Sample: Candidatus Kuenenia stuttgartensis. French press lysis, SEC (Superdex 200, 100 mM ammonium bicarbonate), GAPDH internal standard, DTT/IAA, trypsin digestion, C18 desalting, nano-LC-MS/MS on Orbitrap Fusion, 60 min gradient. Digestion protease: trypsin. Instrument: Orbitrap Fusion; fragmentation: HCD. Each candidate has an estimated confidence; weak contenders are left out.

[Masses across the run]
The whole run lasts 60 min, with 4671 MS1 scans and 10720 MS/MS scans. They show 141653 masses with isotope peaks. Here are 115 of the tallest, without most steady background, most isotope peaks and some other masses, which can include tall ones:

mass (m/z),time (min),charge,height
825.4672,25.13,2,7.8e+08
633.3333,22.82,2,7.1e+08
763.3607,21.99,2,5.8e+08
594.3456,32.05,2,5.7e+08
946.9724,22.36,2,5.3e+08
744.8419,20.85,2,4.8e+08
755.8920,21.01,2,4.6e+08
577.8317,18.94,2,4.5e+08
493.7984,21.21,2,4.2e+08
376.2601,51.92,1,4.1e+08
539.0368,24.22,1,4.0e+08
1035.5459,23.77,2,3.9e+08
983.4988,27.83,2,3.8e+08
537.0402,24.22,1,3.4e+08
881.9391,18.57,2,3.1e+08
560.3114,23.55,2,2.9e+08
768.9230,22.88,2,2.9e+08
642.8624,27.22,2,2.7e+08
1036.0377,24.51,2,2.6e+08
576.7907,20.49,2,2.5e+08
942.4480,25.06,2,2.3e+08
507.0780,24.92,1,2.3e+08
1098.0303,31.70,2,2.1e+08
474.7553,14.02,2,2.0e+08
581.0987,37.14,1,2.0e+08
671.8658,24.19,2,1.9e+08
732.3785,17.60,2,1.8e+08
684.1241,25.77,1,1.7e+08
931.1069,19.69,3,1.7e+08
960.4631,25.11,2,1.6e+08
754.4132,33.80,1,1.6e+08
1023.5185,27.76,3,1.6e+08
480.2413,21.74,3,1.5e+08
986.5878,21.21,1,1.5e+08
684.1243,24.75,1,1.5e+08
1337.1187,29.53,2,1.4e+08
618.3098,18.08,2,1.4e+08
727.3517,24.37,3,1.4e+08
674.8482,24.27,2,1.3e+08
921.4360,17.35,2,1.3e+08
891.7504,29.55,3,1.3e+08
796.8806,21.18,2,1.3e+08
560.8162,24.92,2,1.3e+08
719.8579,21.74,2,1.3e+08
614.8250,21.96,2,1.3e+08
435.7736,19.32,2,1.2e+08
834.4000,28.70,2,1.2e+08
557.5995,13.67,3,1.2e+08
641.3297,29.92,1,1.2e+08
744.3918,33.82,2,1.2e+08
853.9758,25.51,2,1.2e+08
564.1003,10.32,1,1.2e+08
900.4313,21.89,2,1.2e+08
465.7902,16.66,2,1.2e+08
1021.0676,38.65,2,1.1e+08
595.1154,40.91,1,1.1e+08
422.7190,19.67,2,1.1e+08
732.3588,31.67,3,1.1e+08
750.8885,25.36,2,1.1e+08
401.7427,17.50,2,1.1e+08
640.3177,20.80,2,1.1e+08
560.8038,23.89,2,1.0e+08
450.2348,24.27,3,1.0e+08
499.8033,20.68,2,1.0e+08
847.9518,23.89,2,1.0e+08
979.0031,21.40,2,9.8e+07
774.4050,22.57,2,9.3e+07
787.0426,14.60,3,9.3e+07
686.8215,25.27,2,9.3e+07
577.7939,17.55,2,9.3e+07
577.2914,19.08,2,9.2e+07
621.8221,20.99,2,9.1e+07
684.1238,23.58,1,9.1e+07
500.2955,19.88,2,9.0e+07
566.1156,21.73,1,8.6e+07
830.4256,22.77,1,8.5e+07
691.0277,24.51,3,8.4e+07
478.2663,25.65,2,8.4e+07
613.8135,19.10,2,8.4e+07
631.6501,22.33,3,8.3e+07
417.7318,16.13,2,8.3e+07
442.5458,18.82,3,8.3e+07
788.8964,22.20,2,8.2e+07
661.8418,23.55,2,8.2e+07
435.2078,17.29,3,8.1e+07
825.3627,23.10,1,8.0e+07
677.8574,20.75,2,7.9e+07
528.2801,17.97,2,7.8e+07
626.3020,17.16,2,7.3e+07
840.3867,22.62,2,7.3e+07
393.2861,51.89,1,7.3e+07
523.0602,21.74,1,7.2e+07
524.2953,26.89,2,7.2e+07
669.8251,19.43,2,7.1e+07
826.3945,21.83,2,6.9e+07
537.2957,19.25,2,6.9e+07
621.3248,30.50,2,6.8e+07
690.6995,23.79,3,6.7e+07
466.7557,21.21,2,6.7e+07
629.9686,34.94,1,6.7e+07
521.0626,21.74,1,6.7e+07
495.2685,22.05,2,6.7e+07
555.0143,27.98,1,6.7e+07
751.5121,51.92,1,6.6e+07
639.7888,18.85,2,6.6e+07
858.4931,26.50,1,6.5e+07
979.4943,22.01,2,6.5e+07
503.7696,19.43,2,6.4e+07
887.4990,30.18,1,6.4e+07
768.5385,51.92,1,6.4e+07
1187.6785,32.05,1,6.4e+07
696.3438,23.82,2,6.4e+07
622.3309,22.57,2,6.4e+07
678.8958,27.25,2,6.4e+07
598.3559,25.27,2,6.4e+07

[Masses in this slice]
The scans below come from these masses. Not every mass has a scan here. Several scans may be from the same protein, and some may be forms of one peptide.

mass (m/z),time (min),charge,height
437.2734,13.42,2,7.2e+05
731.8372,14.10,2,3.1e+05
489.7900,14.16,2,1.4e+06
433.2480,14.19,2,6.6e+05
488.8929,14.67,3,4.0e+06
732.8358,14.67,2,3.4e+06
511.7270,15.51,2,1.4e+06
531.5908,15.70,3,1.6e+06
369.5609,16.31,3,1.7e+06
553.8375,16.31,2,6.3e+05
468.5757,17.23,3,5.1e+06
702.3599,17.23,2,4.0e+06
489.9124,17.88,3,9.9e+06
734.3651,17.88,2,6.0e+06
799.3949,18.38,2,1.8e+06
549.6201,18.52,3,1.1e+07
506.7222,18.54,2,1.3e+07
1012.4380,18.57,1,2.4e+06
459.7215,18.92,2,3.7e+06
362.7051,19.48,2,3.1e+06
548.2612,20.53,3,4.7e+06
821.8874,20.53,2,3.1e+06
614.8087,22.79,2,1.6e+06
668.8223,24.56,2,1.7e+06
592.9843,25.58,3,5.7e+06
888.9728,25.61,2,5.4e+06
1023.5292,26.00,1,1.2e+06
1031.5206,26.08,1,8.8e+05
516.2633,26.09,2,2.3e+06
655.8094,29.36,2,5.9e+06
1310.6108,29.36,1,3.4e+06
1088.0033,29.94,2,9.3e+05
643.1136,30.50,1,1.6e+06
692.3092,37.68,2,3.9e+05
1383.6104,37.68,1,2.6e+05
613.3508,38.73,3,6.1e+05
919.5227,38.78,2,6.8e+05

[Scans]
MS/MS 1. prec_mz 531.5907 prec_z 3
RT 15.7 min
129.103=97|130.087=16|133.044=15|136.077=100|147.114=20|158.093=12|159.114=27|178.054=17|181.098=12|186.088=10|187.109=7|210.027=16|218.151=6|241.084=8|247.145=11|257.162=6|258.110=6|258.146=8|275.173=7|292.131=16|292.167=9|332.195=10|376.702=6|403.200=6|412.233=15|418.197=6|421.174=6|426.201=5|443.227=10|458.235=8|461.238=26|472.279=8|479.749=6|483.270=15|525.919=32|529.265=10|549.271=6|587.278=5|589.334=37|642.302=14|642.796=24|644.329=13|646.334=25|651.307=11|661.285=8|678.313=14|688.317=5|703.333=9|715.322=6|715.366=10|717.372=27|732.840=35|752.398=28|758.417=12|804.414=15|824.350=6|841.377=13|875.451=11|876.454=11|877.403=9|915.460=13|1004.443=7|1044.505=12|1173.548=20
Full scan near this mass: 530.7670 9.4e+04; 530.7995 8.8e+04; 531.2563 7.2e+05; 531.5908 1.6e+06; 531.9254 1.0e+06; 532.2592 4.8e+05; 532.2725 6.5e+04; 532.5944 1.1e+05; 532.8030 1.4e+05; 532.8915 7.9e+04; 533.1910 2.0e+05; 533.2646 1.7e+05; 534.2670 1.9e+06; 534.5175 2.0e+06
Likeliest peptide: KYQEEYYKENAK (99%)
Protein: Cytochrome c family protein (KsCSTR_29640, Q1Q5N8, Kuenenia stuttgartiensis)
Ion assignments: 129.103 = y1-H2O, 130.087 = y1-NH3, 136.077 = Y immonium, 147.114 = y1, 158.093 = int NA-CO, 186.088 = int NA, 218.151 = y2, 258.110 = int QE, 258.146 = int KE, 292.131 = int YQ, 292.167 = b2, 332.195 = y3, 376.702 = y6²⁺, 403.200 = b3-NH3, 421.174 = int YQE, 443.227 = y4-H2O, 458.235 = y7²⁺, 461.238 = y4, 525.919 = precursor-NH3³⁺, 549.271 = b4, 587.278 = y9²⁺, 589.334 = y5, 642.302 = y10-H2O²⁺, 642.796 = y10-NH3²⁺, 651.307 = y10²⁺, 661.285 = b5-NH3, 678.313 = b5, 688.317 = b10²⁺, 715.322 = b11-NH3²⁺, 732.840 = y11²⁺, 752.398 = y6, 824.350 = b6-NH3, 841.377 = b6, 915.460 = y7, 1004.443 = b7, 1044.505 = y8, 1173.548 = y9

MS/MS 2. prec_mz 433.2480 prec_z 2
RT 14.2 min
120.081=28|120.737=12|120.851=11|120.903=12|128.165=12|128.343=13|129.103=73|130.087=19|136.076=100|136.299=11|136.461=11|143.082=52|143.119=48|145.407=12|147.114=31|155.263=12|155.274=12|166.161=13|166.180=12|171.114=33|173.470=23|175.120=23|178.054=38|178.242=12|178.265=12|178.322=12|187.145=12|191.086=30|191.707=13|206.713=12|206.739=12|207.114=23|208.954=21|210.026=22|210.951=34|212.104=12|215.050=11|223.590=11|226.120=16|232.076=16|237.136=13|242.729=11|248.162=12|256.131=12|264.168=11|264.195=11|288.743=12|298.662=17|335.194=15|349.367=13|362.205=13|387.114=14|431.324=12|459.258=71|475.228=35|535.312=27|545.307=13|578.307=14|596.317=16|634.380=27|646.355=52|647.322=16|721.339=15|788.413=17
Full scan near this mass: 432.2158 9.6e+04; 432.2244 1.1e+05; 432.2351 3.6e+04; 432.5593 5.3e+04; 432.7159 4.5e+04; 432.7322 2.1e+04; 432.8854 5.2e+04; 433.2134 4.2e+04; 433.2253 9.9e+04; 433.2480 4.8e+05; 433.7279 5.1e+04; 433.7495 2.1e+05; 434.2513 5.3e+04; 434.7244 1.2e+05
Likeliest peptide: VAVHPNTK (99%)
Protein: Cytochrome c family protein (KsCSTR_29640, Q1Q5N8, Kuenenia stuttgartiensis)
Ion assignments: 129.103 = y1-H2O, 130.087 = y1-NH3, 143.119 = a2, 147.114 = y1, 171.114 = b2, 248.162 = y2, 298.662 = y5²⁺, 362.205 = y3, 459.258 = y4, 578.307 = y5-H2O, 596.317 = y5

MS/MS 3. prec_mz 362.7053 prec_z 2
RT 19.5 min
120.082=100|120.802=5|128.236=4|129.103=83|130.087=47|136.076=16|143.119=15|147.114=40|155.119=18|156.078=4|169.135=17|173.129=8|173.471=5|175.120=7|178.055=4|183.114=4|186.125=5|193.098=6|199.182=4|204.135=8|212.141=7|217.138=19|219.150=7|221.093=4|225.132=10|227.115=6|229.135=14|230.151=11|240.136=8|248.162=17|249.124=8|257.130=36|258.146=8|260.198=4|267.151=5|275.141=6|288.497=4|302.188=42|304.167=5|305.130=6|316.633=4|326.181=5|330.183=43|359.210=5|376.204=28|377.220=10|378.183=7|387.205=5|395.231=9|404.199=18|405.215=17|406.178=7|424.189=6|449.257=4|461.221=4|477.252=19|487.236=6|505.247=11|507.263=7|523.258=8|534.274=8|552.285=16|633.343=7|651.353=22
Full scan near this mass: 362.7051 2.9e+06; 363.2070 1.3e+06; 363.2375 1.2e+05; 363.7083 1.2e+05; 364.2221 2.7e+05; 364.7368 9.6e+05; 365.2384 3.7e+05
Likeliest peptide: no peptide assigned

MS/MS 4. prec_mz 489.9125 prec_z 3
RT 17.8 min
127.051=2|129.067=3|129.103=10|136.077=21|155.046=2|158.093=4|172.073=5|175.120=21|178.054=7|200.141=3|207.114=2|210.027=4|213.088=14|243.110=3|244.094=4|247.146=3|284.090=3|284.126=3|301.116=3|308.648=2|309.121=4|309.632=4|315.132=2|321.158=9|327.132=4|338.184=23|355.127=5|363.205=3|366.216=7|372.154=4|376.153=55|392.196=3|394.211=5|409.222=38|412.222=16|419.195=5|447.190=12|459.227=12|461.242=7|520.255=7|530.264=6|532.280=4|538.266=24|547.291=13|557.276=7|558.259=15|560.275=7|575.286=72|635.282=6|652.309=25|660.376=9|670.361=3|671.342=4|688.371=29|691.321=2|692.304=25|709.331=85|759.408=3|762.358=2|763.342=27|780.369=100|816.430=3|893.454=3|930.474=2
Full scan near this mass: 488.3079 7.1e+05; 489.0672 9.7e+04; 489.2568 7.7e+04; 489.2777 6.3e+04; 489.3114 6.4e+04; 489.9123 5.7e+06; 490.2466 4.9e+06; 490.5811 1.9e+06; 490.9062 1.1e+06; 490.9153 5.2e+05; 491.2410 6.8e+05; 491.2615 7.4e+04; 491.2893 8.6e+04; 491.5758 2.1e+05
Likeliest peptide: KAPDYIAGNEAYR (99%)
Protein: Cytochrome c family protein (KsCSTR_29640, Q1Q5N8, Kuenenia stuttgartiensis)
Ion assignments: 129.067 = int AG, 136.077 = Y immonium, 158.093 = y1-NH3, 172.073 = int GN, 175.120 = y1, 200.141 = b2, 213.088 = int PD, 243.110 = int AGN, 244.094 = int NE, 284.126 = int APD, 301.116 = int GNE, 315.132 = int NEA, 321.158 = y2-NH3, 338.184 = y2, 372.154 = int AGNE, 376.153 = int PDY, 392.196 = y3-NH3, 394.211 = b4-H2O, 409.222 = y3, 412.222 = b4, 447.190 = int APDY, 520.255 = y4-H2O, 530.264 = b10²⁺, 538.266 = y4, 547.291 = a5, 557.276 = b5-H2O, 558.259 = b5-NH3, 560.275 = int PDYIA, 575.286 = b5, 635.282 = y5-NH3, 652.309 = y5, 660.376 = a6, 670.361 = b6-H2O, 671.342 = b6-NH3, 688.371 = b6, 691.321 = y6-H2O, 692.304 = y6-NH3, 709.331 = y6, 759.408 = b7, 762.358 = y7-H2O, 763.342 = y7-NH3, 780.369 = y7, 816.430 = b8, 893.454 = y8, 930.474 = b9

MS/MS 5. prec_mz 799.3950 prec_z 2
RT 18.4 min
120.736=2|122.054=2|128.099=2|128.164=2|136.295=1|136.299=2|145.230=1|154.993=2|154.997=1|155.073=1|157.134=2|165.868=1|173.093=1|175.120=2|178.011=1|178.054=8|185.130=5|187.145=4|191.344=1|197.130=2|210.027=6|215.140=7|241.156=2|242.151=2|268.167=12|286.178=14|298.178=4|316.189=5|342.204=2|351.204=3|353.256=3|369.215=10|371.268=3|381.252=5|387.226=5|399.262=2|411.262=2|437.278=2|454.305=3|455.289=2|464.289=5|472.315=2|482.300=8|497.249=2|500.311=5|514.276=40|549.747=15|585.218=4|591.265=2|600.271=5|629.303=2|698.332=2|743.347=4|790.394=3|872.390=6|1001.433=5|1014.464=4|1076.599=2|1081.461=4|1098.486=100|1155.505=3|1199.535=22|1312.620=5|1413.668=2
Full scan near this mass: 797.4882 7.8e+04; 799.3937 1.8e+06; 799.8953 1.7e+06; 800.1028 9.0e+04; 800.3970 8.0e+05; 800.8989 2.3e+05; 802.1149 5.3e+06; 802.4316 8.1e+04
Likeliest peptide: LATLTPEENDPNQR (99%)
Protein: Cytochrome c family protein (KsCSTR_29640, Q1Q5N8, Kuenenia stuttgartiensis)
Ion assignments: 157.134 = a2, 173.093 = int AT, 175.120 = y1, 185.130 = b2, 187.145 = int TL-CO, 197.130 = int TL-H2O, 215.140 = int TL, 268.167 = b3-H2O, 286.178 = b3, 298.178 = int TLT-H2O, 316.189 = int TLT, 371.268 = a4, 381.252 = b4-H2O, 387.226 = int ATLT, 399.262 = b4, 472.315 = a5, 482.300 = b5-H2O, 497.249 = y4-NH3, 500.311 = b5, 514.276 = y4, 549.747 = y9²⁺, 585.218 = int PEEND, 591.265 = y10-H2O²⁺, 600.271 = y10²⁺, 629.303 = y5, 698.332 = y12-H2O²⁺, 743.347 = y6, 790.394 = precursor-H2O²⁺, 872.390 = y7, 1001.433 = y8, 1081.461 = y9-NH3, 1098.486 = y9, 1199.535 = y10, 1312.620 = y11, 1413.668 = y12

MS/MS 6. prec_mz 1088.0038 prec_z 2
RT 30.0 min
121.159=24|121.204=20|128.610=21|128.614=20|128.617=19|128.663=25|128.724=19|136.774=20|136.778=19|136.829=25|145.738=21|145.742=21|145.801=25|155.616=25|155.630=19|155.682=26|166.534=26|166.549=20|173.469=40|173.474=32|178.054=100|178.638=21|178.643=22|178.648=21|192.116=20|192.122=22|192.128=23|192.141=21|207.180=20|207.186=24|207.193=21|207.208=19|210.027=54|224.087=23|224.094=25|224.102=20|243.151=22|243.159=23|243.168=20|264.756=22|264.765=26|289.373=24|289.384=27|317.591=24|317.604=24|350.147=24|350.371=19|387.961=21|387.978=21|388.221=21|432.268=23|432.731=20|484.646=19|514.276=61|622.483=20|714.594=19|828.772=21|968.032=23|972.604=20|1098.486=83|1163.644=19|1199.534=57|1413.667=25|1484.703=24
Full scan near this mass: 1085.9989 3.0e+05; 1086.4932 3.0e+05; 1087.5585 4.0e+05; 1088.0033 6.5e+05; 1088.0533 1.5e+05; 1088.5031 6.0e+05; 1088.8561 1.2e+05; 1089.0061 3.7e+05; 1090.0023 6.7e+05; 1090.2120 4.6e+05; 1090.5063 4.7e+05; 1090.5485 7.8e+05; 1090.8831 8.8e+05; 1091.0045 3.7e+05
Against scan 5, the neutral mass is about 577.22 Da heavier. Shared peaks include that scan's y4, y9, y10 and y12.
Likeliest peptide: FWDELATLTPEENDPNQR (85%); none of these (15%)
Protein: Cytochrome c family protein (KsCSTR_29640, Q1Q5N8, Kuenenia stuttgartiensis)
Ion assignments: 514.276 = y4, 1098.486 = y9, 1199.534 = y10, 1413.667 = y12, 1484.703 = y13

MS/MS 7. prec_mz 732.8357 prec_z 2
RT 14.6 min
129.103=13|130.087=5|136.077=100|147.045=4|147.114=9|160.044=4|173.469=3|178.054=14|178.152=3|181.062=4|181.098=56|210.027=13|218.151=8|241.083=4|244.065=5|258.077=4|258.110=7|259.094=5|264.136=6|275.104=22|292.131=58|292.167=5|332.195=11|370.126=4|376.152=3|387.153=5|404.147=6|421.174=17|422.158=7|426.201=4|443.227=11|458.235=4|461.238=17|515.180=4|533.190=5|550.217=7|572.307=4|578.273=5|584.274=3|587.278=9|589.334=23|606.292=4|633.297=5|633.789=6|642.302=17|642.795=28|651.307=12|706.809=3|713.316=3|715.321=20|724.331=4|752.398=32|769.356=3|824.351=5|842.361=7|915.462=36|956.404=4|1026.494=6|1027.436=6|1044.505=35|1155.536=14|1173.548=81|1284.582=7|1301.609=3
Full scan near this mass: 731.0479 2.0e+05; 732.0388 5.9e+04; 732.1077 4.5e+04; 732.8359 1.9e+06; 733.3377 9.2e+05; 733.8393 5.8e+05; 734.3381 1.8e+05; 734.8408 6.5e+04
Relative to scan 1, this peptide measures about 128.09 Da lighter. Recurring here: scan 1's y5, y6, y7, y7²⁺, y8, y9, y9²⁺ and y10²⁺. Moved by the same mass: that scan's b4 to 421.174 (b3 here), b5 to 550.217 (b4 here).
Likeliest peptide: YQEEYYKENAK (99%)
Protein: Cytochrome c family protein (KsCSTR_29640, Q1Q5N8, Kuenenia stuttgartiensis)
Ion assignments: 129.103 = y1-H2O, 130.087 = y1-NH3, 136.077 = Y immonium, 147.114 = y1, 218.151 = y2, 241.083 = int EE-H2O, 258.110 = int QE, 259.094 = int EE, 264.136 = a2, 275.104 = b2-NH3, 292.131 = b2, 292.167 = int YK, 332.195 = y3, 387.153 = int QEE, 404.147 = b3-NH3, 421.174 = b3, 422.158 = int EEY, 443.227 = y4-H2O, 458.235 = y7²⁺, 461.238 = y4, 533.190 = b4-NH3, 550.217 = b4, 572.307 = y5-NH3, 578.273 = y9-H2O²⁺, 584.274 = int EYYK, 587.278 = y9²⁺, 589.334 = y5, 642.302 = y10-H2O²⁺, 642.795 = y10-NH3²⁺, 651.307 = y10²⁺, 724.331 = precursor-NH3²⁺, 752.398 = y6, 915.462 = y7, 1026.494 = y8-H2O, 1044.505 = y8, 1155.536 = y9-H2O, 1173.548 = y9, 1284.582 = y10-NH3, 1301.609 = y10

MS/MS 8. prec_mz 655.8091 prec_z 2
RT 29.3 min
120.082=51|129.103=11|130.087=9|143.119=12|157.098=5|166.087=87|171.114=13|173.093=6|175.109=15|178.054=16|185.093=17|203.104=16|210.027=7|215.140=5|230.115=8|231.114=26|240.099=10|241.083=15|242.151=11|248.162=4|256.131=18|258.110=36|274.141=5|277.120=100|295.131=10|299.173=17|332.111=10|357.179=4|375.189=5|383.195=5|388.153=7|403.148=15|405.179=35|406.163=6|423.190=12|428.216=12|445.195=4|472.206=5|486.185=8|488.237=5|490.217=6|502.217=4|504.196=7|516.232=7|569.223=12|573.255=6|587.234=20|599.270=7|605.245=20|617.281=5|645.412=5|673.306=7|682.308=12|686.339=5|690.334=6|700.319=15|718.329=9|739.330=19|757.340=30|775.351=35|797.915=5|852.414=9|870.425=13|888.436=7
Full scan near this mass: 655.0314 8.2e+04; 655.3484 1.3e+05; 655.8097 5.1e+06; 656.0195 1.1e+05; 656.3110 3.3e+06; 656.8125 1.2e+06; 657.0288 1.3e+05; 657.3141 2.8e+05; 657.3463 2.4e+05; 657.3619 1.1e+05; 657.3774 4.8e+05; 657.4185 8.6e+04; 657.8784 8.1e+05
Likeliest peptide: TTATDDIGLQEF (99%)
Protein: Cytochrome c family protein (KsCSTR_29640, Q1Q5N8, Kuenenia stuttgartiensis)
Ion assignments: 120.082 = F immonium, 143.119 = int IG-CO, 166.087 = y1, 171.114 = int IG, 173.093 = int TA, 175.109 = a2, 185.093 = b2-H2O, 203.104 = b2, 230.115 = int QE-CO, 240.099 = int QE-H2O, 242.151 = int LQ, 256.131 = b3-H2O, 258.110 = int QE, 274.141 = b3, 277.120 = y2-H2O, 295.131 = y2, 299.173 = int GLQ, 332.111 = int TDD, 357.179 = b4-H2O, 375.189 = b4, 403.148 = int ATDD, 405.179 = y3-H2O, 406.163 = y3-NH3, 423.190 = y3, 428.216 = int GLQE, 445.195 = int TDDI, 472.206 = b5-H2O, 490.217 = b5, 587.234 = b6-H2O, 605.245 = b6, 690.334 = a7, 700.319 = b7-H2O, 718.329 = b7, 757.340 = b8-H2O, 775.351 = b8, 870.425 = b9-H2O, 888.436 = b9

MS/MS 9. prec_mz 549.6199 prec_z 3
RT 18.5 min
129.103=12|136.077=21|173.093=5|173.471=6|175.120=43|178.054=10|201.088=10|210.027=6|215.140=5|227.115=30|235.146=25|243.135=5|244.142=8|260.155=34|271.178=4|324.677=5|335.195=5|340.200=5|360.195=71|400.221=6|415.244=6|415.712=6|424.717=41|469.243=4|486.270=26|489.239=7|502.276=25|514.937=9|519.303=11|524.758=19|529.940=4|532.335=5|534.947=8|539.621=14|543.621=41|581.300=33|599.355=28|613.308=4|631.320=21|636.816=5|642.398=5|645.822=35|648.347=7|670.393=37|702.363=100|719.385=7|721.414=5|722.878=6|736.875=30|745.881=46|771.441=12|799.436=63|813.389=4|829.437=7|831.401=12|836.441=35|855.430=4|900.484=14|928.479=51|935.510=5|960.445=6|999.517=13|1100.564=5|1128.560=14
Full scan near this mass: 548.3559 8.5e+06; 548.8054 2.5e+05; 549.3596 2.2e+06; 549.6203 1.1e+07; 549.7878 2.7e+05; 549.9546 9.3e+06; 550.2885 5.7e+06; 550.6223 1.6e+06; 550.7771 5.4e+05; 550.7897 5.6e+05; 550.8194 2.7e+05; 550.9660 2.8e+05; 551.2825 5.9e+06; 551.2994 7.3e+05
Likeliest peptide: SRLEIAEEAESTRR (99%)
Protein: Large ribosomal subunit protein uL29 (rpmC, Q1Q149, Kuenenia stuttgartiensis)
Ion assignments: 173.093 = int AE-CO, 175.120 = y1, 201.088 = int AE, 215.140 = int LE-CO, 227.115 = b2-NH3, 243.135 = int LE, 244.142 = b2, 260.155 = y4²⁺, 324.677 = y5²⁺, 340.200 = b3-NH3, 360.195 = y6²⁺, 400.221 = b7²⁺, 415.244 = y3-NH3, 415.712 = y7-H2O²⁺, 424.717 = y7²⁺, 469.243 = b4-NH3, 486.270 = b4, 489.239 = y8²⁺, 502.276 = y4-NH3, 519.303 = y4, 524.758 = y9²⁺, 543.621 = precursor-H2O³⁺, 581.300 = y10²⁺, 599.355 = b5, 631.320 = y5-NH3, 636.816 = y11-H2O²⁺, 642.398 = a6, 645.822 = y11²⁺, 648.347 = y5, 670.393 = b6, 702.363 = y12²⁺, 719.385 = y6, 736.875 = b13²⁺, 771.441 = a7, 799.436 = b7, 831.401 = y7-NH3, 900.484 = a8, 928.479 = b8, 960.445 = y8-NH3, 999.517 = b9, 1100.564 = a10, 1128.560 = b10

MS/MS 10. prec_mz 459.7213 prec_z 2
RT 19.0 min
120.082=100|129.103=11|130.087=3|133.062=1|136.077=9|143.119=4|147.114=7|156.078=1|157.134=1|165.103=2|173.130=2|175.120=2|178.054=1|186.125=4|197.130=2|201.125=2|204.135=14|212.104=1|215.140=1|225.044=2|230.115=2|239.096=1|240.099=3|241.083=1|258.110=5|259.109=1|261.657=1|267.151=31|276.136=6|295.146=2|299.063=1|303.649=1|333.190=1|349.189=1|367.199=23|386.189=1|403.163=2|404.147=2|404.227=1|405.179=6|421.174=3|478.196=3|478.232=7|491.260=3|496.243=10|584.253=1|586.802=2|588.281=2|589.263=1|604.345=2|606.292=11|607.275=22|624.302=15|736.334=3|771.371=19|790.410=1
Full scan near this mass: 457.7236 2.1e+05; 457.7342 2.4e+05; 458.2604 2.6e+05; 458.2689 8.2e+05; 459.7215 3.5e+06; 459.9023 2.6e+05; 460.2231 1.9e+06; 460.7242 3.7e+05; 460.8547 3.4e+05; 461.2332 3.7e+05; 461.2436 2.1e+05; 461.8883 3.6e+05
Likeliest peptide: FFQEYGK (99%)
Protein: Cytochrome c family protein (KsCSTR_29640, Q1Q5N8, Kuenenia stuttgartiensis)
Ion assignments: 120.082 = F immonium, 129.103 = y1-H2O, 130.087 = y1-NH3, 136.077 = Y immonium, 147.114 = y1, 186.125 = y2-H2O, 204.135 = y2, 230.115 = int QE-CO, 240.099 = int QE-H2O, 258.110 = int QE, 267.151 = a2, 276.136 = int FQ, 295.146 = b2, 303.649 = y5-H2O²⁺, 349.189 = y3-H2O, 367.199 = y3, 386.189 = y6²⁺, 403.163 = int QEY-H2O, 405.179 = int FQE, 421.174 = int QEY, 478.196 = int QEYG, 478.232 = y4-H2O, 496.243 = y4, 606.292 = y5-H2O, 607.275 = y5-NH3, 624.302 = y5, 771.371 = y6

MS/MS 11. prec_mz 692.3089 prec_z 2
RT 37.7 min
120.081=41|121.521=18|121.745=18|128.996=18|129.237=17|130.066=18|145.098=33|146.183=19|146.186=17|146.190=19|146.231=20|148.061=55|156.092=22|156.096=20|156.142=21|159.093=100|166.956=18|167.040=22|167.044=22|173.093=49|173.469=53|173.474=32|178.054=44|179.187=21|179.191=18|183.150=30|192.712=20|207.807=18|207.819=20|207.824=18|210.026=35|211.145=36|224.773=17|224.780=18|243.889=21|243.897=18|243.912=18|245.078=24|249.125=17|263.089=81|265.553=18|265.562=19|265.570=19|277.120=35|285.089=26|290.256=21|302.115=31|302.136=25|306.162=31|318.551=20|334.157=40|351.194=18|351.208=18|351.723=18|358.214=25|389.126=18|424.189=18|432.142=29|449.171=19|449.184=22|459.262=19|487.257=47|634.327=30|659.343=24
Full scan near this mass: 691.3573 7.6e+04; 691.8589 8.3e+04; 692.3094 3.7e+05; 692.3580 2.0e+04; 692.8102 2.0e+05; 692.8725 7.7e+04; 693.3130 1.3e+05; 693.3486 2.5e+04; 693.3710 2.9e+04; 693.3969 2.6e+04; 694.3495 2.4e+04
Likeliest peptide: TAEPLFEFWDE (99%)
Protein: Cytochrome c family protein (KsCSTR_29640, Q1Q5N8, Kuenenia stuttgartiensis)
Ion assignments: 120.081 = F immonium, 145.098 = a2, 148.061 = y1, 159.093 = W immonium, 173.093 = b2, 245.078 = y2-H2O, 263.089 = y2, 302.136 = b3, 358.214 = int PLF, 424.189 = int FEF, 449.171 = y3, 449.184 = int FWD, 487.257 = int EPLF, 634.327 = int PLFEF, 659.343 = b6

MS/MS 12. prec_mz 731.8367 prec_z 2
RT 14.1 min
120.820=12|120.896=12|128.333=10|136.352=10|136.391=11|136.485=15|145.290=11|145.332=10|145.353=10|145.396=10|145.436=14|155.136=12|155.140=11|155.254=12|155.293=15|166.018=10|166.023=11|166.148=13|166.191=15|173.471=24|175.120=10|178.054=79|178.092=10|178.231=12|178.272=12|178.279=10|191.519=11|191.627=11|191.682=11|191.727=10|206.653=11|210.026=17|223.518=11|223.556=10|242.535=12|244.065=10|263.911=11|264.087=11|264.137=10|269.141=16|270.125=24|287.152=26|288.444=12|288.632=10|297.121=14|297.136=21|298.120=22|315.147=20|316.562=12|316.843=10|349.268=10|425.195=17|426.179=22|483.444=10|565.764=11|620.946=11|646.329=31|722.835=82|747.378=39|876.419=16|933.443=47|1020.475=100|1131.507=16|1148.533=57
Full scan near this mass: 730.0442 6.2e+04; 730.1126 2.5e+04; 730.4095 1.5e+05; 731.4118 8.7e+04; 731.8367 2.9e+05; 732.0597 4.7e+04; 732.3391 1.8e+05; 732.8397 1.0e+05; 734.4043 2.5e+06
Likeliest peptide: QWQSGETGNTAQR (99%)
Protein: Large ribosomal subunit protein uL29 (rpmC, Q1Q149, Kuenenia stuttgartiensis)
Ion assignments: 175.120 = y1, 287.152 = a2, 297.136 = b2-H2O, 298.120 = b2-NH3, 315.147 = b2, 425.195 = b3-H2O, 426.179 = b3-NH3, 565.764 = y11-H2O²⁺, 646.329 = y6, 722.835 = precursor-H2O²⁺, 747.378 = y7, 876.419 = y8, 933.443 = y9, 1020.475 = y10, 1131.507 = y11-NH3, 1148.533 = y11

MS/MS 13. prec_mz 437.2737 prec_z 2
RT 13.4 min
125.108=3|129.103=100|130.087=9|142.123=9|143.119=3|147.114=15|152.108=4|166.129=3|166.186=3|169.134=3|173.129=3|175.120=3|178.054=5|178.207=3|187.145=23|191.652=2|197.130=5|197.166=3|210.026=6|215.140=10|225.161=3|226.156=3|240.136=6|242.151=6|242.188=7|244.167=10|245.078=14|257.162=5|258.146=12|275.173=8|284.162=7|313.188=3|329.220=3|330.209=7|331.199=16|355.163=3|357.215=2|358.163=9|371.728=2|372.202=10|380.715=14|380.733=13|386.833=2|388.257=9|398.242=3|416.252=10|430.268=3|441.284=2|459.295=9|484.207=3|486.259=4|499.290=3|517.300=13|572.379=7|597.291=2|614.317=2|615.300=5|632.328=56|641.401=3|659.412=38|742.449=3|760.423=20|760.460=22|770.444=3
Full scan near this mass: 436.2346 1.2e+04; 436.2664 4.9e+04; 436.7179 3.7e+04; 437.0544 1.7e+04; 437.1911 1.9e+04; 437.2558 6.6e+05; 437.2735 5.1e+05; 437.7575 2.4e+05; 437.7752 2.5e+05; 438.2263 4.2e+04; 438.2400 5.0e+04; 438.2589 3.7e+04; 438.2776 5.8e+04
Likeliest peptide: LTSLKSPK (99%)
Protein: Cytochrome c family protein (KsCSTR_29640, Q1Q5N8, Kuenenia stuttgartiensis)
Ion assignments: 129.103 = y1-H2O, 130.087 = y1-NH3, 147.114 = y1, 187.145 = a2, 197.130 = b2-H2O, 215.140 = b2, 226.156 = y2-H2O, 244.167 = y2, 284.162 = b3-H2O, 313.188 = y3-H2O, 329.220 = int SLK, 330.209 = y6²⁺, 331.199 = y3, 371.728 = y7-H2O²⁺, 380.733 = y7²⁺, 416.252 = int SLKS, 430.268 = int TSLK, 441.284 = y4-H2O, 459.295 = y4, 572.379 = y5, 641.401 = y6-H2O, 659.412 = y6, 742.449 = y7-H2O, 760.460 = y7
Another precursor seems to contribute: LKDELQK, 2+, precursor 437.26. Ions: 242.188 = b2, 275.173 = y2, 357.215 = b3, 388.257 = y3, 486.259 = b4, 517.300 = y4, 632.328 = y5, 760.423 = y6

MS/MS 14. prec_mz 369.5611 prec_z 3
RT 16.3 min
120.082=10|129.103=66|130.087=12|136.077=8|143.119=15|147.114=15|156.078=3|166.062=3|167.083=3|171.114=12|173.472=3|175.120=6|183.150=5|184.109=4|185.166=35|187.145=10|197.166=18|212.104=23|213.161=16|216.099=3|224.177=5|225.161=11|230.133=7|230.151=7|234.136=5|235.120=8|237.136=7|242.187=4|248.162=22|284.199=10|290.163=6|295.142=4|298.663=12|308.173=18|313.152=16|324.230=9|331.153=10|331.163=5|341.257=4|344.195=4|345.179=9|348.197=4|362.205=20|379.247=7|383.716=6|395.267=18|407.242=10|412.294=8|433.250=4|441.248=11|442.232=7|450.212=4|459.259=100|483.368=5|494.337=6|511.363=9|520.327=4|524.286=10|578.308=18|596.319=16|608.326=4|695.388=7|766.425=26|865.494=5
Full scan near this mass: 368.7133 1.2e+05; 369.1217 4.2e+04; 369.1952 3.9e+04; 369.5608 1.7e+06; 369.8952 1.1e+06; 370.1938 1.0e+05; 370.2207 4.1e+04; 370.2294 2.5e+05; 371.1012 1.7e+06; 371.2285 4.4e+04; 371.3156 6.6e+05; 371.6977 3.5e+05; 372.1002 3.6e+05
Against scan 2, the neutral mass is about 241.18 Da heavier. The peaks in common include that scan's y1, y2, y3, y4, y5 and y5²⁺. Shifted by that mass: scan 2's b2 to 412.294 (b4 here).
Likeliest peptide: KLVAVHPNTK (99%)
Protein: Cytochrome c family protein (KsCSTR_29640, Q1Q5N8, Kuenenia stuttgartiensis)
Ion assignments: 129.103 = y1-H2O, 130.087 = y1-NH3, 143.119 = int VA-CO, 147.114 = y1, 171.114 = int VA, 184.109 = int PN-CO, 185.166 = int LV-CO, 212.104 = int PN, 213.161 = int LV, 216.099 = int NT, 224.177 = b2-H2O, 225.161 = b2-NH3, 230.133 = y4²⁺, 230.151 = y2-H2O, 235.120 = int HP, 237.136 = int VH, 242.187 = b2, 248.162 = y2, 284.199 = int LVA, 295.142 = int PNT-H2O, 298.663 = y5²⁺, 308.173 = int AVH, 313.152 = int PNT, 324.230 = b3-NH3, 341.257 = b3, 344.195 = y3-H2O, 345.179 = y3-NH3, 348.197 = y6²⁺, 362.205 = y3, 383.716 = y7²⁺, 395.267 = b4-NH3, 407.242 = int VAVH, 412.294 = b4, 433.250 = y8²⁺, 441.248 = y4-H2O, 442.232 = y4-NH3, 450.212 = int HPNT, 459.259 = y4, 483.368 = a5, 494.337 = b5-NH3, 511.363 = b5, 578.308 = y5-H2O, 596.319 = y5, 695.388 = y6, 766.425 = y7, 865.494 = y8

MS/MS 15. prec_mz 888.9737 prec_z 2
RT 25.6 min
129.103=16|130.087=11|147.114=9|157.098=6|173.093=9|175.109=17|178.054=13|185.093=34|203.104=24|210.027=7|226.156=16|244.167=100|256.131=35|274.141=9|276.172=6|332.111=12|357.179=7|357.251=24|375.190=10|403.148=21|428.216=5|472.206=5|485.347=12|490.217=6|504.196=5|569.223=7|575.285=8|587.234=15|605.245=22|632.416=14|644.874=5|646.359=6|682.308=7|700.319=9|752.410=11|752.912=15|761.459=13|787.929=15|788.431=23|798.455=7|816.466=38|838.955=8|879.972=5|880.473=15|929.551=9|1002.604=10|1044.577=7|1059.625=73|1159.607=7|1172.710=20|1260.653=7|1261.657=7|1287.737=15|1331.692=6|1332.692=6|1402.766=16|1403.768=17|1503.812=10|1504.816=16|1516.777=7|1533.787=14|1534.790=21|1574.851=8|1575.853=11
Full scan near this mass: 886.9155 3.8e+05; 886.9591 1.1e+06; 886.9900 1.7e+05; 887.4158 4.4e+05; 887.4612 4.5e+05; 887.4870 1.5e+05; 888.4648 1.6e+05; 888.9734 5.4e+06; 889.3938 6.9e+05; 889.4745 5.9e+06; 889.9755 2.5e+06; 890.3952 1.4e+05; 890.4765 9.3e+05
Relative to scan 8, this peptide measures about 466.33 Da heavier. The peaks in common include scan 8's b2, b3, b4, b5 and b6. Moved by the same mass: that scan's y1 to 632.416 (y5 here), y2 to 761.459 (y6 here).
Likeliest peptide: TTATDDIGLQEFKLPK (99%)
Protein: Cytochrome c family protein (KsCSTR_29640, Q1Q5N8, Kuenenia stuttgartiensis)
Ion assignments: 129.103 = y1-H2O, 130.087 = y1-NH3, 147.114 = y1, 173.093 = int TA, 175.109 = a2, 185.093 = b2-H2O, 203.104 = b2, 226.156 = y2-H2O, 244.167 = y2, 256.131 = b3-H2O, 274.141 = b3, 276.172 = int FK, 332.111 = int TDD, 357.179 = b4-H2O, 357.251 = y3, 375.190 = b4, 403.148 = int ATDD, 428.216 = int GLQE, 472.206 = b5-H2O, 485.347 = y4, 490.217 = b5, 587.234 = b6-H2O, 605.245 = b6, 632.416 = y5, 700.319 = b7-H2O, 752.410 = y13²⁺, 752.912 = y13²⁺+i, 761.459 = y6, 787.929 = y14²⁺, 788.431 = y14²⁺+i, 879.972 = precursor-H2O²⁺, 1002.604 = y8, 1059.625 = y9, 1172.710 = y10, 1287.737 = y11, 1402.766 = y12, 1403.768 = y12+i, 1503.812 = y13, 1504.816 = y13+i, 1533.787 = b14, 1534.790 = b14+i, 1574.851 = y14, 1575.853 = y14+i

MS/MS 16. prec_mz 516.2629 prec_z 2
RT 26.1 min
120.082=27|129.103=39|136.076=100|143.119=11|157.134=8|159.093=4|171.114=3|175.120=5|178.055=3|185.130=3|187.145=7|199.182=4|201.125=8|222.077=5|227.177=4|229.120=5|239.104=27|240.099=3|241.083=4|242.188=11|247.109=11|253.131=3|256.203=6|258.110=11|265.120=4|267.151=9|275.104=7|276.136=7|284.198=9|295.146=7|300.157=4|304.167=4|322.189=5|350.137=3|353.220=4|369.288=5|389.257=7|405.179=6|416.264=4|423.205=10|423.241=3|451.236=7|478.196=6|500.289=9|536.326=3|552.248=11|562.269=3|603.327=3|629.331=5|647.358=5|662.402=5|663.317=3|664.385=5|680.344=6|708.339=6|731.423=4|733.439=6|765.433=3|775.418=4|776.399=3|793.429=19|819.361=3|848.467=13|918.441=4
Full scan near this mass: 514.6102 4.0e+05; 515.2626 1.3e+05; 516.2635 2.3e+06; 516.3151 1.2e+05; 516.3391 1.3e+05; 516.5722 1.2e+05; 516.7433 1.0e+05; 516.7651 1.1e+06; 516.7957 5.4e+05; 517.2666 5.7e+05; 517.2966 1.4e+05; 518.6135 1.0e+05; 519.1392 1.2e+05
Likeliest peptide: LKFFQEYG (99%)
Protein: Cytochrome c family protein (KsCSTR_29640, Q1Q5N8, Kuenenia stuttgartiensis)
Ion assignments: 120.082 = F immonium, 136.076 = Y immonium, 239.104 = y2, 240.099 = int QE-H2O, 242.188 = b2, 258.110 = int QE, 267.151 = int FF-CO, 276.136 = int FQ, 295.146 = int FF, 350.137 = y3-H2O, 389.257 = b3, 405.179 = int FQE, 423.205 = int FFQ, 423.241 = int KFF, 478.196 = y4-H2O, 536.326 = b4, 552.248 = int FFQE, 647.358 = b5-NH3, 664.385 = b5, 765.433 = a6, 775.418 = b6-H2O, 776.399 = b6-NH3, 793.429 = b6, 918.441 = y7

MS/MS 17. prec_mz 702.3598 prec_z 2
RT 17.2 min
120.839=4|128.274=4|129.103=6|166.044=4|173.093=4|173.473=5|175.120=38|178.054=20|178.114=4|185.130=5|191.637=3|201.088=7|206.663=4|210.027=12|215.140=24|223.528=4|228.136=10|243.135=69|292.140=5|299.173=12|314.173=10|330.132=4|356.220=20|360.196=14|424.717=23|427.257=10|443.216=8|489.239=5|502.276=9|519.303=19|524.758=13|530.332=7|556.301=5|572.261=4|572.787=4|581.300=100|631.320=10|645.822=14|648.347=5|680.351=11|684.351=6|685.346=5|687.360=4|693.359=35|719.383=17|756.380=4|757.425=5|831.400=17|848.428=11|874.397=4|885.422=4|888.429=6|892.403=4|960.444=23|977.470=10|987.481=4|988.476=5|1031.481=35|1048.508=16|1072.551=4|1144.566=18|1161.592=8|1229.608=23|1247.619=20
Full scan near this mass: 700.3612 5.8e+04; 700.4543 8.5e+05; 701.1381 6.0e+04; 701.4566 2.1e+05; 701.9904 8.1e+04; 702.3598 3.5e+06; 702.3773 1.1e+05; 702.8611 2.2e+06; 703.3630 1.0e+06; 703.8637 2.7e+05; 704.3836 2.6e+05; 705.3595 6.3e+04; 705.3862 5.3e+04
Relative to scan 9, the neutral mass is about 243.13 Da lighter. Recurring here: that scan's y5, y6, y6²⁺, y7²⁺, y8²⁺, y9²⁺, y10²⁺ and y11²⁺. Shifted by that mass: that scan's b4 to 243.135 (b2 here), b5 to 356.220 (b3 here), b6 to 427.257 (b4 here), b7 to 556.301 (b5 here), b8 to 685.346 (b6 here).
Likeliest peptide: LEIAEEAESTRR (99%)
Protein: Large ribosomal subunit protein uL29 (rpmC, Q1Q149, Kuenenia stuttgartiensis)
Ion assignments: 173.093 = int AE-CO, 175.120 = y1, 185.130 = int IA, 201.088 = int AE, 215.140 = a2, 243.135 = b2, 314.173 = int EIA, 330.132 = int AEE, 356.220 = b3, 360.196 = y6²⁺, 424.717 = y7²⁺, 427.257 = b4, 443.216 = int EIAE, 489.239 = y8²⁺, 502.276 = y4-NH3, 519.303 = y4, 524.758 = y9²⁺, 556.301 = b5, 572.787 = y10-NH3²⁺, 581.300 = y10²⁺, 631.320 = y5-NH3, 645.822 = y11²⁺, 648.347 = y5, 685.346 = b6, 693.359 = precursor-H2O²⁺, 719.383 = y6, 756.380 = b7, 831.400 = y7-NH3, 848.428 = y7, 885.422 = b8, 960.444 = y8-NH3, 977.470 = y8, 1031.481 = y9-NH3, 1048.508 = y9, 1144.566 = y10-NH3, 1161.592 = y10, 1229.608 = b11

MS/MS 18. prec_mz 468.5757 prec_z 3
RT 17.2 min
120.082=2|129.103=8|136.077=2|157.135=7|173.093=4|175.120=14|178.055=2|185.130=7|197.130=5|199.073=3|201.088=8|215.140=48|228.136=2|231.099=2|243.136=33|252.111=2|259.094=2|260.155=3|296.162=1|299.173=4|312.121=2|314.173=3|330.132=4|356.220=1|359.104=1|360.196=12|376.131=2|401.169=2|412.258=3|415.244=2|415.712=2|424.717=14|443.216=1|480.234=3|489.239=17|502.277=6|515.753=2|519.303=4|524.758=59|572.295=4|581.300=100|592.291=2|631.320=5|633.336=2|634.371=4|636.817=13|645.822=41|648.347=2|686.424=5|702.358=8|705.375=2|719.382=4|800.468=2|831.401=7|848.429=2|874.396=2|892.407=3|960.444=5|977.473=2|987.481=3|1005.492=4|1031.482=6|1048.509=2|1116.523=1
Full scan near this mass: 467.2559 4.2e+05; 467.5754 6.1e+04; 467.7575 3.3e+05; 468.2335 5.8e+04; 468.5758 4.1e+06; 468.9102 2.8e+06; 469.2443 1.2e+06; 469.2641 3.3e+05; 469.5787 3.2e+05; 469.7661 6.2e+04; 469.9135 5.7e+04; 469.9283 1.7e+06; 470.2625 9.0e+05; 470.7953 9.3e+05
The same neutral mass as scan 17, in a different charge state and at about the same time. Shared peaks include scan 17's y7, y7²⁺, y8, y8²⁺, y9, y9²⁺, y10²⁺ and y11²⁺.
Likeliest peptide: LEIAEEAESTRR (99%)
Protein: Large ribosomal subunit protein uL29 (rpmC, Q1Q149, Kuenenia stuttgartiensis)
Ion assignments: 157.135 = int IA-CO, 173.093 = int AE-CO, 175.120 = y1, 185.130 = int IA, 201.088 = int AE, 215.140 = a2, 231.099 = int EE-CO, 243.136 = b2, 259.094 = int EE, 260.155 = y4²⁺, 296.162 = int EIA-H2O, 312.121 = int AEE-H2O, 314.173 = int EIA, 330.132 = int AEE, 356.220 = b3, 360.196 = y6²⁺, 401.169 = int AEEA, 415.244 = y3-NH3, 415.712 = y7-H2O²⁺, 424.717 = y7²⁺, 443.216 = int EIAE, 480.234 = y8-H2O²⁺, 489.239 = y8²⁺, 502.277 = y4-NH3, 515.753 = y9-H2O²⁺, 519.303 = y4, 524.758 = y9²⁺, 572.295 = y10-H2O²⁺, 581.300 = y10²⁺, 631.320 = y5-NH3, 636.817 = y11-H2O²⁺, 645.822 = y11²⁺, 648.347 = y5, 702.358 = y6-NH3, 719.382 = y6, 831.401 = y7-NH3, 848.429 = y7, 960.444 = y8-NH3, 977.473 = y8, 1031.482 = y9-NH3, 1048.509 = y9

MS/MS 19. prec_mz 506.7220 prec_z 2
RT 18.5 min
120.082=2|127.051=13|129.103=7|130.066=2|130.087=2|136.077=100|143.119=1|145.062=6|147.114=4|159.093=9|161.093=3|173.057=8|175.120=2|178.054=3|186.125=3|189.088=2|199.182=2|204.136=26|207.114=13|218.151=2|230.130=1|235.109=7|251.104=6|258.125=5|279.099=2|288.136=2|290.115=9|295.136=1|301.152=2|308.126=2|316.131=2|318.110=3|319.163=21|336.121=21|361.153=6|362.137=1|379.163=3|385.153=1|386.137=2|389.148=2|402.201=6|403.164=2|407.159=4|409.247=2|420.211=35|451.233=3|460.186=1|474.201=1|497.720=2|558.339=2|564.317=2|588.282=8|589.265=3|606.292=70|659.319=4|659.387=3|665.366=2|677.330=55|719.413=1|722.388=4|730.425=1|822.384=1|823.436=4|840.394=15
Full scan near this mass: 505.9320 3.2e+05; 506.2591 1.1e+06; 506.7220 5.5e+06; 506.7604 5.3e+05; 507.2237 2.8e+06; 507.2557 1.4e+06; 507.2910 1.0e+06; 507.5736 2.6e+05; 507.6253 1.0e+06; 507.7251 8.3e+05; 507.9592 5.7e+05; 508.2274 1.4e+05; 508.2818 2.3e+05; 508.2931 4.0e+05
Likeliest peptide: GDYAWTDGK (99%)
Protein: Cytochrome c family protein (KsCSTR_29640, Q1Q5N8, Kuenenia stuttgartiensis)
Ion assignments: 129.103 = y1-H2O, 130.087 = y1-NH3, 136.077 = Y immonium, 145.062 = a2, 147.114 = y1, 159.093 = W immonium, 173.057 = b2, 186.125 = y2-H2O, 204.136 = y2, 207.114 = int YA-CO, 230.130 = int AW-CO, 235.109 = int YA, 251.104 = int DY-CO, 258.125 = int AW, 279.099 = int DY, 288.136 = int WT, 295.136 = y5-NH3²⁺, 301.152 = y3-H2O, 308.126 = a3, 318.110 = b3-H2O, 319.163 = y3, 336.121 = b3, 379.163 = a4, 385.153 = int WTD-H2O, 389.148 = b4-H2O, 402.201 = y4-H2O, 403.164 = int WTD, 407.159 = b4, 420.211 = y4, 460.186 = int WTDG, 474.201 = int AWTD, 497.720 = precursor-H2O²⁺, 588.282 = y5-H2O, 589.265 = y5-NH3, 606.292 = y5, 659.319 = y6-H2O, 677.330 = y6, 822.384 = y7-H2O, 840.394 = y7

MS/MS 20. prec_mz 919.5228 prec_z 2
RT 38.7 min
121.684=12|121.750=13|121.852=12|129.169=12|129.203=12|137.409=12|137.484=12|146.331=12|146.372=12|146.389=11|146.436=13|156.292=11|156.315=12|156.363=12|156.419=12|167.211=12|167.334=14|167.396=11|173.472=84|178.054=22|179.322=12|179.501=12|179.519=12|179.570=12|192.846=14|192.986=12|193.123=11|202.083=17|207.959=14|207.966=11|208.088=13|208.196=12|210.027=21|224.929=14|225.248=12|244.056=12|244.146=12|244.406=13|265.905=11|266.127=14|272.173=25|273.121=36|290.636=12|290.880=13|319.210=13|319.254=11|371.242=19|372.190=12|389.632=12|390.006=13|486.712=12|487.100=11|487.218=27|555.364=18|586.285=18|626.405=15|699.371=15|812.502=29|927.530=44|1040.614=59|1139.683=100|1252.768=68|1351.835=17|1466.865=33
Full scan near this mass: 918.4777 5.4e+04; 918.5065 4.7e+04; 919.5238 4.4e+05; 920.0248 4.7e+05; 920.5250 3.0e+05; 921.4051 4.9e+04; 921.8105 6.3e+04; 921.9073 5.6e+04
Likeliest peptide: SNAVDVIVIDSVAALVPR (99%)
Protein: Protein RecA (recA, Q1PYI7, Kuenenia stuttgartiensis)
Ion assignments: 202.083 = b2, 272.173 = y2, 273.121 = b3, 371.242 = y3, 372.190 = b4, 487.218 = b5, 555.364 = y5, 586.285 = b6, 626.405 = y6, 699.371 = b7, 812.502 = y8, 927.530 = y9, 1040.614 = y10, 1139.683 = y11, 1252.768 = y12, 1351.835 = y13, 1466.865 = y14

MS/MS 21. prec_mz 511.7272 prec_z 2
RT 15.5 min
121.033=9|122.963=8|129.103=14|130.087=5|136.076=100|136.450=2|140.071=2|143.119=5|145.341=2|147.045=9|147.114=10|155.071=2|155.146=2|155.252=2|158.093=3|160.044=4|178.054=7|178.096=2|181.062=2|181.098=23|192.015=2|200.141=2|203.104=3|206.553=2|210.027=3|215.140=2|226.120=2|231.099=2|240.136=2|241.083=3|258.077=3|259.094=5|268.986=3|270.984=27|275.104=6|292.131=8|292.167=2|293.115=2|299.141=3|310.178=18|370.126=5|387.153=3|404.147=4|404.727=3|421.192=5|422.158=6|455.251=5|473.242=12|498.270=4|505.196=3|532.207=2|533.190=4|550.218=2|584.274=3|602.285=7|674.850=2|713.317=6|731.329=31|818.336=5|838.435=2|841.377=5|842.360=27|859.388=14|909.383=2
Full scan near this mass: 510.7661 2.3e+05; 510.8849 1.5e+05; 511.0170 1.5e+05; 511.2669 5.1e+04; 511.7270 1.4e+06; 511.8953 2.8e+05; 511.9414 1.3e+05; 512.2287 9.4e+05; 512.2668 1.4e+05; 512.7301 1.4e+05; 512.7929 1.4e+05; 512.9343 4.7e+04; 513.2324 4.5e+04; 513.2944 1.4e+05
Compared with scan 7, this peptide measures about 442.22 Da lighter. Shared peaks include scan 7's b2, b4 and y1. Moved by the same mass: that scan's y6 to 310.178 (y2 here), y7 to 473.242 (y3 here), y8 to 602.285 (y4 here), y9 to 731.329 (y5 here), y10 to 859.388 (y6 here).
Likeliest peptide: YQEEYYK (99%)
Protein: Cytochrome c family protein (KsCSTR_29640, Q1Q5N8, Kuenenia stuttgartiensis)
Ion assignments: 129.103 = y1-H2O, 130.087 = y1-NH3, 136.076 = Y immonium, 147.114 = y1, 231.099 = int EE-CO, 241.083 = int EE-H2O, 259.094 = int EE, 275.104 = b2-NH3, 292.131 = b2, 292.167 = y2-H2O, 293.115 = int EY, 310.178 = y2, 387.153 = int QEE, 404.147 = b3-NH3, 421.192 = y6-H2O²⁺, 422.158 = int EEY, 473.242 = y3, 532.207 = b4-H2O, 533.190 = b4-NH3, 550.218 = b4, 584.274 = y4-H2O, 602.285 = y4, 713.317 = y5-H2O, 731.329 = y5, 841.377 = y6-H2O, 842.360 = y6-NH3, 859.388 = y6

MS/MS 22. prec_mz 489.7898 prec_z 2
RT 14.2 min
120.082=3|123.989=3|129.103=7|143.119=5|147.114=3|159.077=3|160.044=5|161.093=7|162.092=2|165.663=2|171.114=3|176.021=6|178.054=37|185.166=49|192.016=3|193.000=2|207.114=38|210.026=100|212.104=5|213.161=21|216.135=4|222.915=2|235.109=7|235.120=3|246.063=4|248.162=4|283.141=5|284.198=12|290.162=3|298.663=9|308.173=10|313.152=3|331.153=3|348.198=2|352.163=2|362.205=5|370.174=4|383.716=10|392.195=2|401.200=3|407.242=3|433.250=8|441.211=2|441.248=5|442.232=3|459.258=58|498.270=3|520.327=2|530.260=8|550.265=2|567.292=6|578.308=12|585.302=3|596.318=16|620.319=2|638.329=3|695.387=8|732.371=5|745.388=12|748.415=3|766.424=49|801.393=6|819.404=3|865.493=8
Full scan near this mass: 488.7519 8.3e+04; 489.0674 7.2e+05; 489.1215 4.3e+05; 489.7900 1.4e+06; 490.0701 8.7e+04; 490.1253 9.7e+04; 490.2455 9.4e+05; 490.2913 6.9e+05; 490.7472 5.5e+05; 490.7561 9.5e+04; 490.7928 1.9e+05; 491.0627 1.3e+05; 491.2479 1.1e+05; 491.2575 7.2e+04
Against scan 2, the neutral mass is about 113.08 Da heavier. The two peak together, so the shorter may have broken off the longer in the ion source. Recurring here: scan 2's y1, y2, y3, y4, y5 and y5²⁺. Moved by the same mass: scan 2's b2 to 284.198 (b3 here).
Likeliest peptide: LVAVHPNTK (99%)
Protein: Cytochrome c family protein (KsCSTR_29640, Q1Q5N8, Kuenenia stuttgartiensis)
Ion assignments: 129.103 = y1-H2O, 143.119 = int VA-CO, 147.114 = y1, 171.114 = int VA, 185.166 = a2, 212.104 = int PN, 213.161 = b2, 235.120 = int HP, 248.162 = y2, 284.198 = b3, 298.663 = y5²⁺, 308.173 = int AVH, 313.152 = int PNT, 348.198 = y6²⁺, 362.205 = y3, 383.716 = y7²⁺, 407.242 = int VAVH, 433.250 = y8²⁺, 441.248 = y4-H2O, 442.232 = y4-NH3, 459.258 = y4, 520.327 = b5, 578.308 = y5-H2O, 596.318 = y5, 695.387 = y6, 748.415 = y7-H2O, 766.424 = y7, 865.493 = y8

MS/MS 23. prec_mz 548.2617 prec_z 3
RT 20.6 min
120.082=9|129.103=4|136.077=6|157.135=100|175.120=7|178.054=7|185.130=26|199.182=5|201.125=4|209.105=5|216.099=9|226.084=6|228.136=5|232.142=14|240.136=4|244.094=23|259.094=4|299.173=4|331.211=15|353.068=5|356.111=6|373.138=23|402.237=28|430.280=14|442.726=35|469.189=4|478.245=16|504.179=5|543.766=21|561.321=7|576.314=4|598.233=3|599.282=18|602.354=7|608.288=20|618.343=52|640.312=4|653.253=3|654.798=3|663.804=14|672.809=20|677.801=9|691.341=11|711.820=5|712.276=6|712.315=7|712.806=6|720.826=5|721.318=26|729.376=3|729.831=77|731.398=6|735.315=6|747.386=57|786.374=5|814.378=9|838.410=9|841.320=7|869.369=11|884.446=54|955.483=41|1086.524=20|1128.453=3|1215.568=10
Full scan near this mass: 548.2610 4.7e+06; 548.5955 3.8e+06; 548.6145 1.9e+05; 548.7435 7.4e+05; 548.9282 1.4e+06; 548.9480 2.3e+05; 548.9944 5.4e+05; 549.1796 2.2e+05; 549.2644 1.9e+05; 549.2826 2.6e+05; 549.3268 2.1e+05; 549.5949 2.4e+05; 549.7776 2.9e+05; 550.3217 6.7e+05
Likeliest peptide: ALNEEMAHEGMVVGR (99%)
Protein: Cytochrome c family protein (KsCSTR_29640, Q1Q5N8, Kuenenia stuttgartiensis)
Ion assignments: 157.135 = a2, 175.120 = y1, 185.130 = b2, 209.105 = int AH, 216.099 = int NE-CO, 226.084 = int NE-H2O, 228.136 = int LN, 232.142 = y2, 244.094 = int NE, 259.094 = int EE, 299.173 = b3, 331.211 = y3, 373.138 = int NEE, 430.280 = y4, 442.726 = y8²⁺, 469.189 = int EMAH, 478.245 = y9²⁺, 504.179 = int NEEM, 543.766 = y10²⁺, 561.321 = y5, 599.282 = y11-H2O²⁺, 608.288 = y11²⁺, 618.343 = y6, 663.804 = y12-H2O²⁺, 672.809 = y12²⁺, 720.826 = y13-H2O²⁺, 721.318 = y13-NH3²⁺, 729.376 = y7-H2O, 729.831 = y13²⁺, 747.386 = y7, 786.374 = y14²⁺, 884.446 = y8, 955.483 = y9, 1086.524 = y10, 1215.568 = y11

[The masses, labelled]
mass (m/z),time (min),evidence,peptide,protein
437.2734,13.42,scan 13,LTSLKSPK,Cytochrome c family protein (Q1Q5N8)
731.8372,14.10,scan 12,QWQSGETGNTAQR,rpmC
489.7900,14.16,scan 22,LVAVHPNTK,Cytochrome c family protein (Q1Q5N8)
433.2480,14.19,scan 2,VAVHPNTK,Cytochrome c family protein (Q1Q5N8)
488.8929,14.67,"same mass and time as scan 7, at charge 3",YQEEYYKENAK,Cytochrome c family protein (Q1Q5N8)
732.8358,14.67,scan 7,YQEEYYKENAK,Cytochrome c family protein (Q1Q5N8)
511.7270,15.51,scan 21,YQEEYYK,Cytochrome c family protein (Q1Q5N8)
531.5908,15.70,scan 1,KYQEEYYKENAK,Cytochrome c family protein (Q1Q5N8)
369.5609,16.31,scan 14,KLVAVHPNTK,Cytochrome c family protein (Q1Q5N8)
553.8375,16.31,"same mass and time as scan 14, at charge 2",KLVAVHPNTK,Cytochrome c family protein (Q1Q5N8)
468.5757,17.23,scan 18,LEIAEEAESTRR,rpmC
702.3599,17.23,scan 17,LEIAEEAESTRR,rpmC
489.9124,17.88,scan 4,KAPDYIAGNEAYR,Cytochrome c family protein (Q1Q5N8)
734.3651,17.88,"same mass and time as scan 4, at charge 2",KAPDYIAGNEAYR,Cytochrome c family protein (Q1Q5N8)
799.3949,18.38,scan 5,LATLTPEENDPNQR,Cytochrome c family protein (Q1Q5N8)
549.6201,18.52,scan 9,SRLEIAEEAESTRR,rpmC
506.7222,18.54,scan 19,GDYAWTDGK,Cytochrome c family protein (Q1Q5N8)
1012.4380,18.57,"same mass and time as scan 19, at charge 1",GDYAWTDGK,Cytochrome c family protein (Q1Q5N8)
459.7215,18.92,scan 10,FFQEYGK,Cytochrome c family protein (Q1Q5N8)
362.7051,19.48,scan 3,unknown,-
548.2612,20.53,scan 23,ALNEEMAHEGMVVGR,Cytochrome c family protein (Q1Q5N8)
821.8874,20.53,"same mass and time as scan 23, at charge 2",ALNEEMAHEGMVVGR,Cytochrome c family protein (Q1Q5N8)
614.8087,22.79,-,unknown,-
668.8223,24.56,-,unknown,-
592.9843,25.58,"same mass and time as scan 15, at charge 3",TTATDDIGLQEFKLPK,Cytochrome c family protein (Q1Q5N8)
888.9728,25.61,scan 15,TTATDDIGLQEFKLPK,Cytochrome c family protein (Q1Q5N8)
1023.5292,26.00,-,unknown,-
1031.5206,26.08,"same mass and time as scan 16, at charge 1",LKFFQEYG,Cytochrome c family protein (Q1Q5N8)
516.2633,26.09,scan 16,LKFFQEYG,Cytochrome c family protein (Q1Q5N8)
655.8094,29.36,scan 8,TTATDDIGLQEF,Cytochrome c family protein (Q1Q5N8)
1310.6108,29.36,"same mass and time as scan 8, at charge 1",TTATDDIGLQEF,Cytochrome c family protein (Q1Q5N8)
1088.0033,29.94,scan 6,FWDELATLTPEENDPNQR,Cytochrome c family protein (Q1Q5N8)
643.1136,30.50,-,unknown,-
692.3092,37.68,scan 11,TAEPLFEFWDE,Cytochrome c family protein (Q1Q5N8)
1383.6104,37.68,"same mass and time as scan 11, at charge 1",TAEPLFEFWDE,Cytochrome c family protein (Q1Q5N8)
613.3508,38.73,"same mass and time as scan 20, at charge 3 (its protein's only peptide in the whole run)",SNAVDVIVIDSVAALVPR,recA (rests on one peptide)
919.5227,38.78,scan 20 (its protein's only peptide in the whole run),SNAVDVIVIDSVAALVPR,recA (rests on one peptide)

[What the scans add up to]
- Scans 1, 2, 4, 5, 6, 7, 8, 10, 11, 13, 14, 15, 16, 19, 21, 22 and 23: 17 peptides of Cytochrome c family protein (KsCSTR_29640, Q1Q5N8, Kuenenia stuttgartiensis). These scans cover residues 33-44, 66-73, 83-91, 108-117, 136-150, 159-183, 235-247, 323-331 and 346-361 of its 363 residues.
- Scans 9, 12, 17 and 18: 3 peptides of Large ribosomal subunit protein uL29 (rpmC, Q1Q149, Kuenenia stuttgartiensis). These scans cover residues 10-23 and 31-43 of its 72 residues.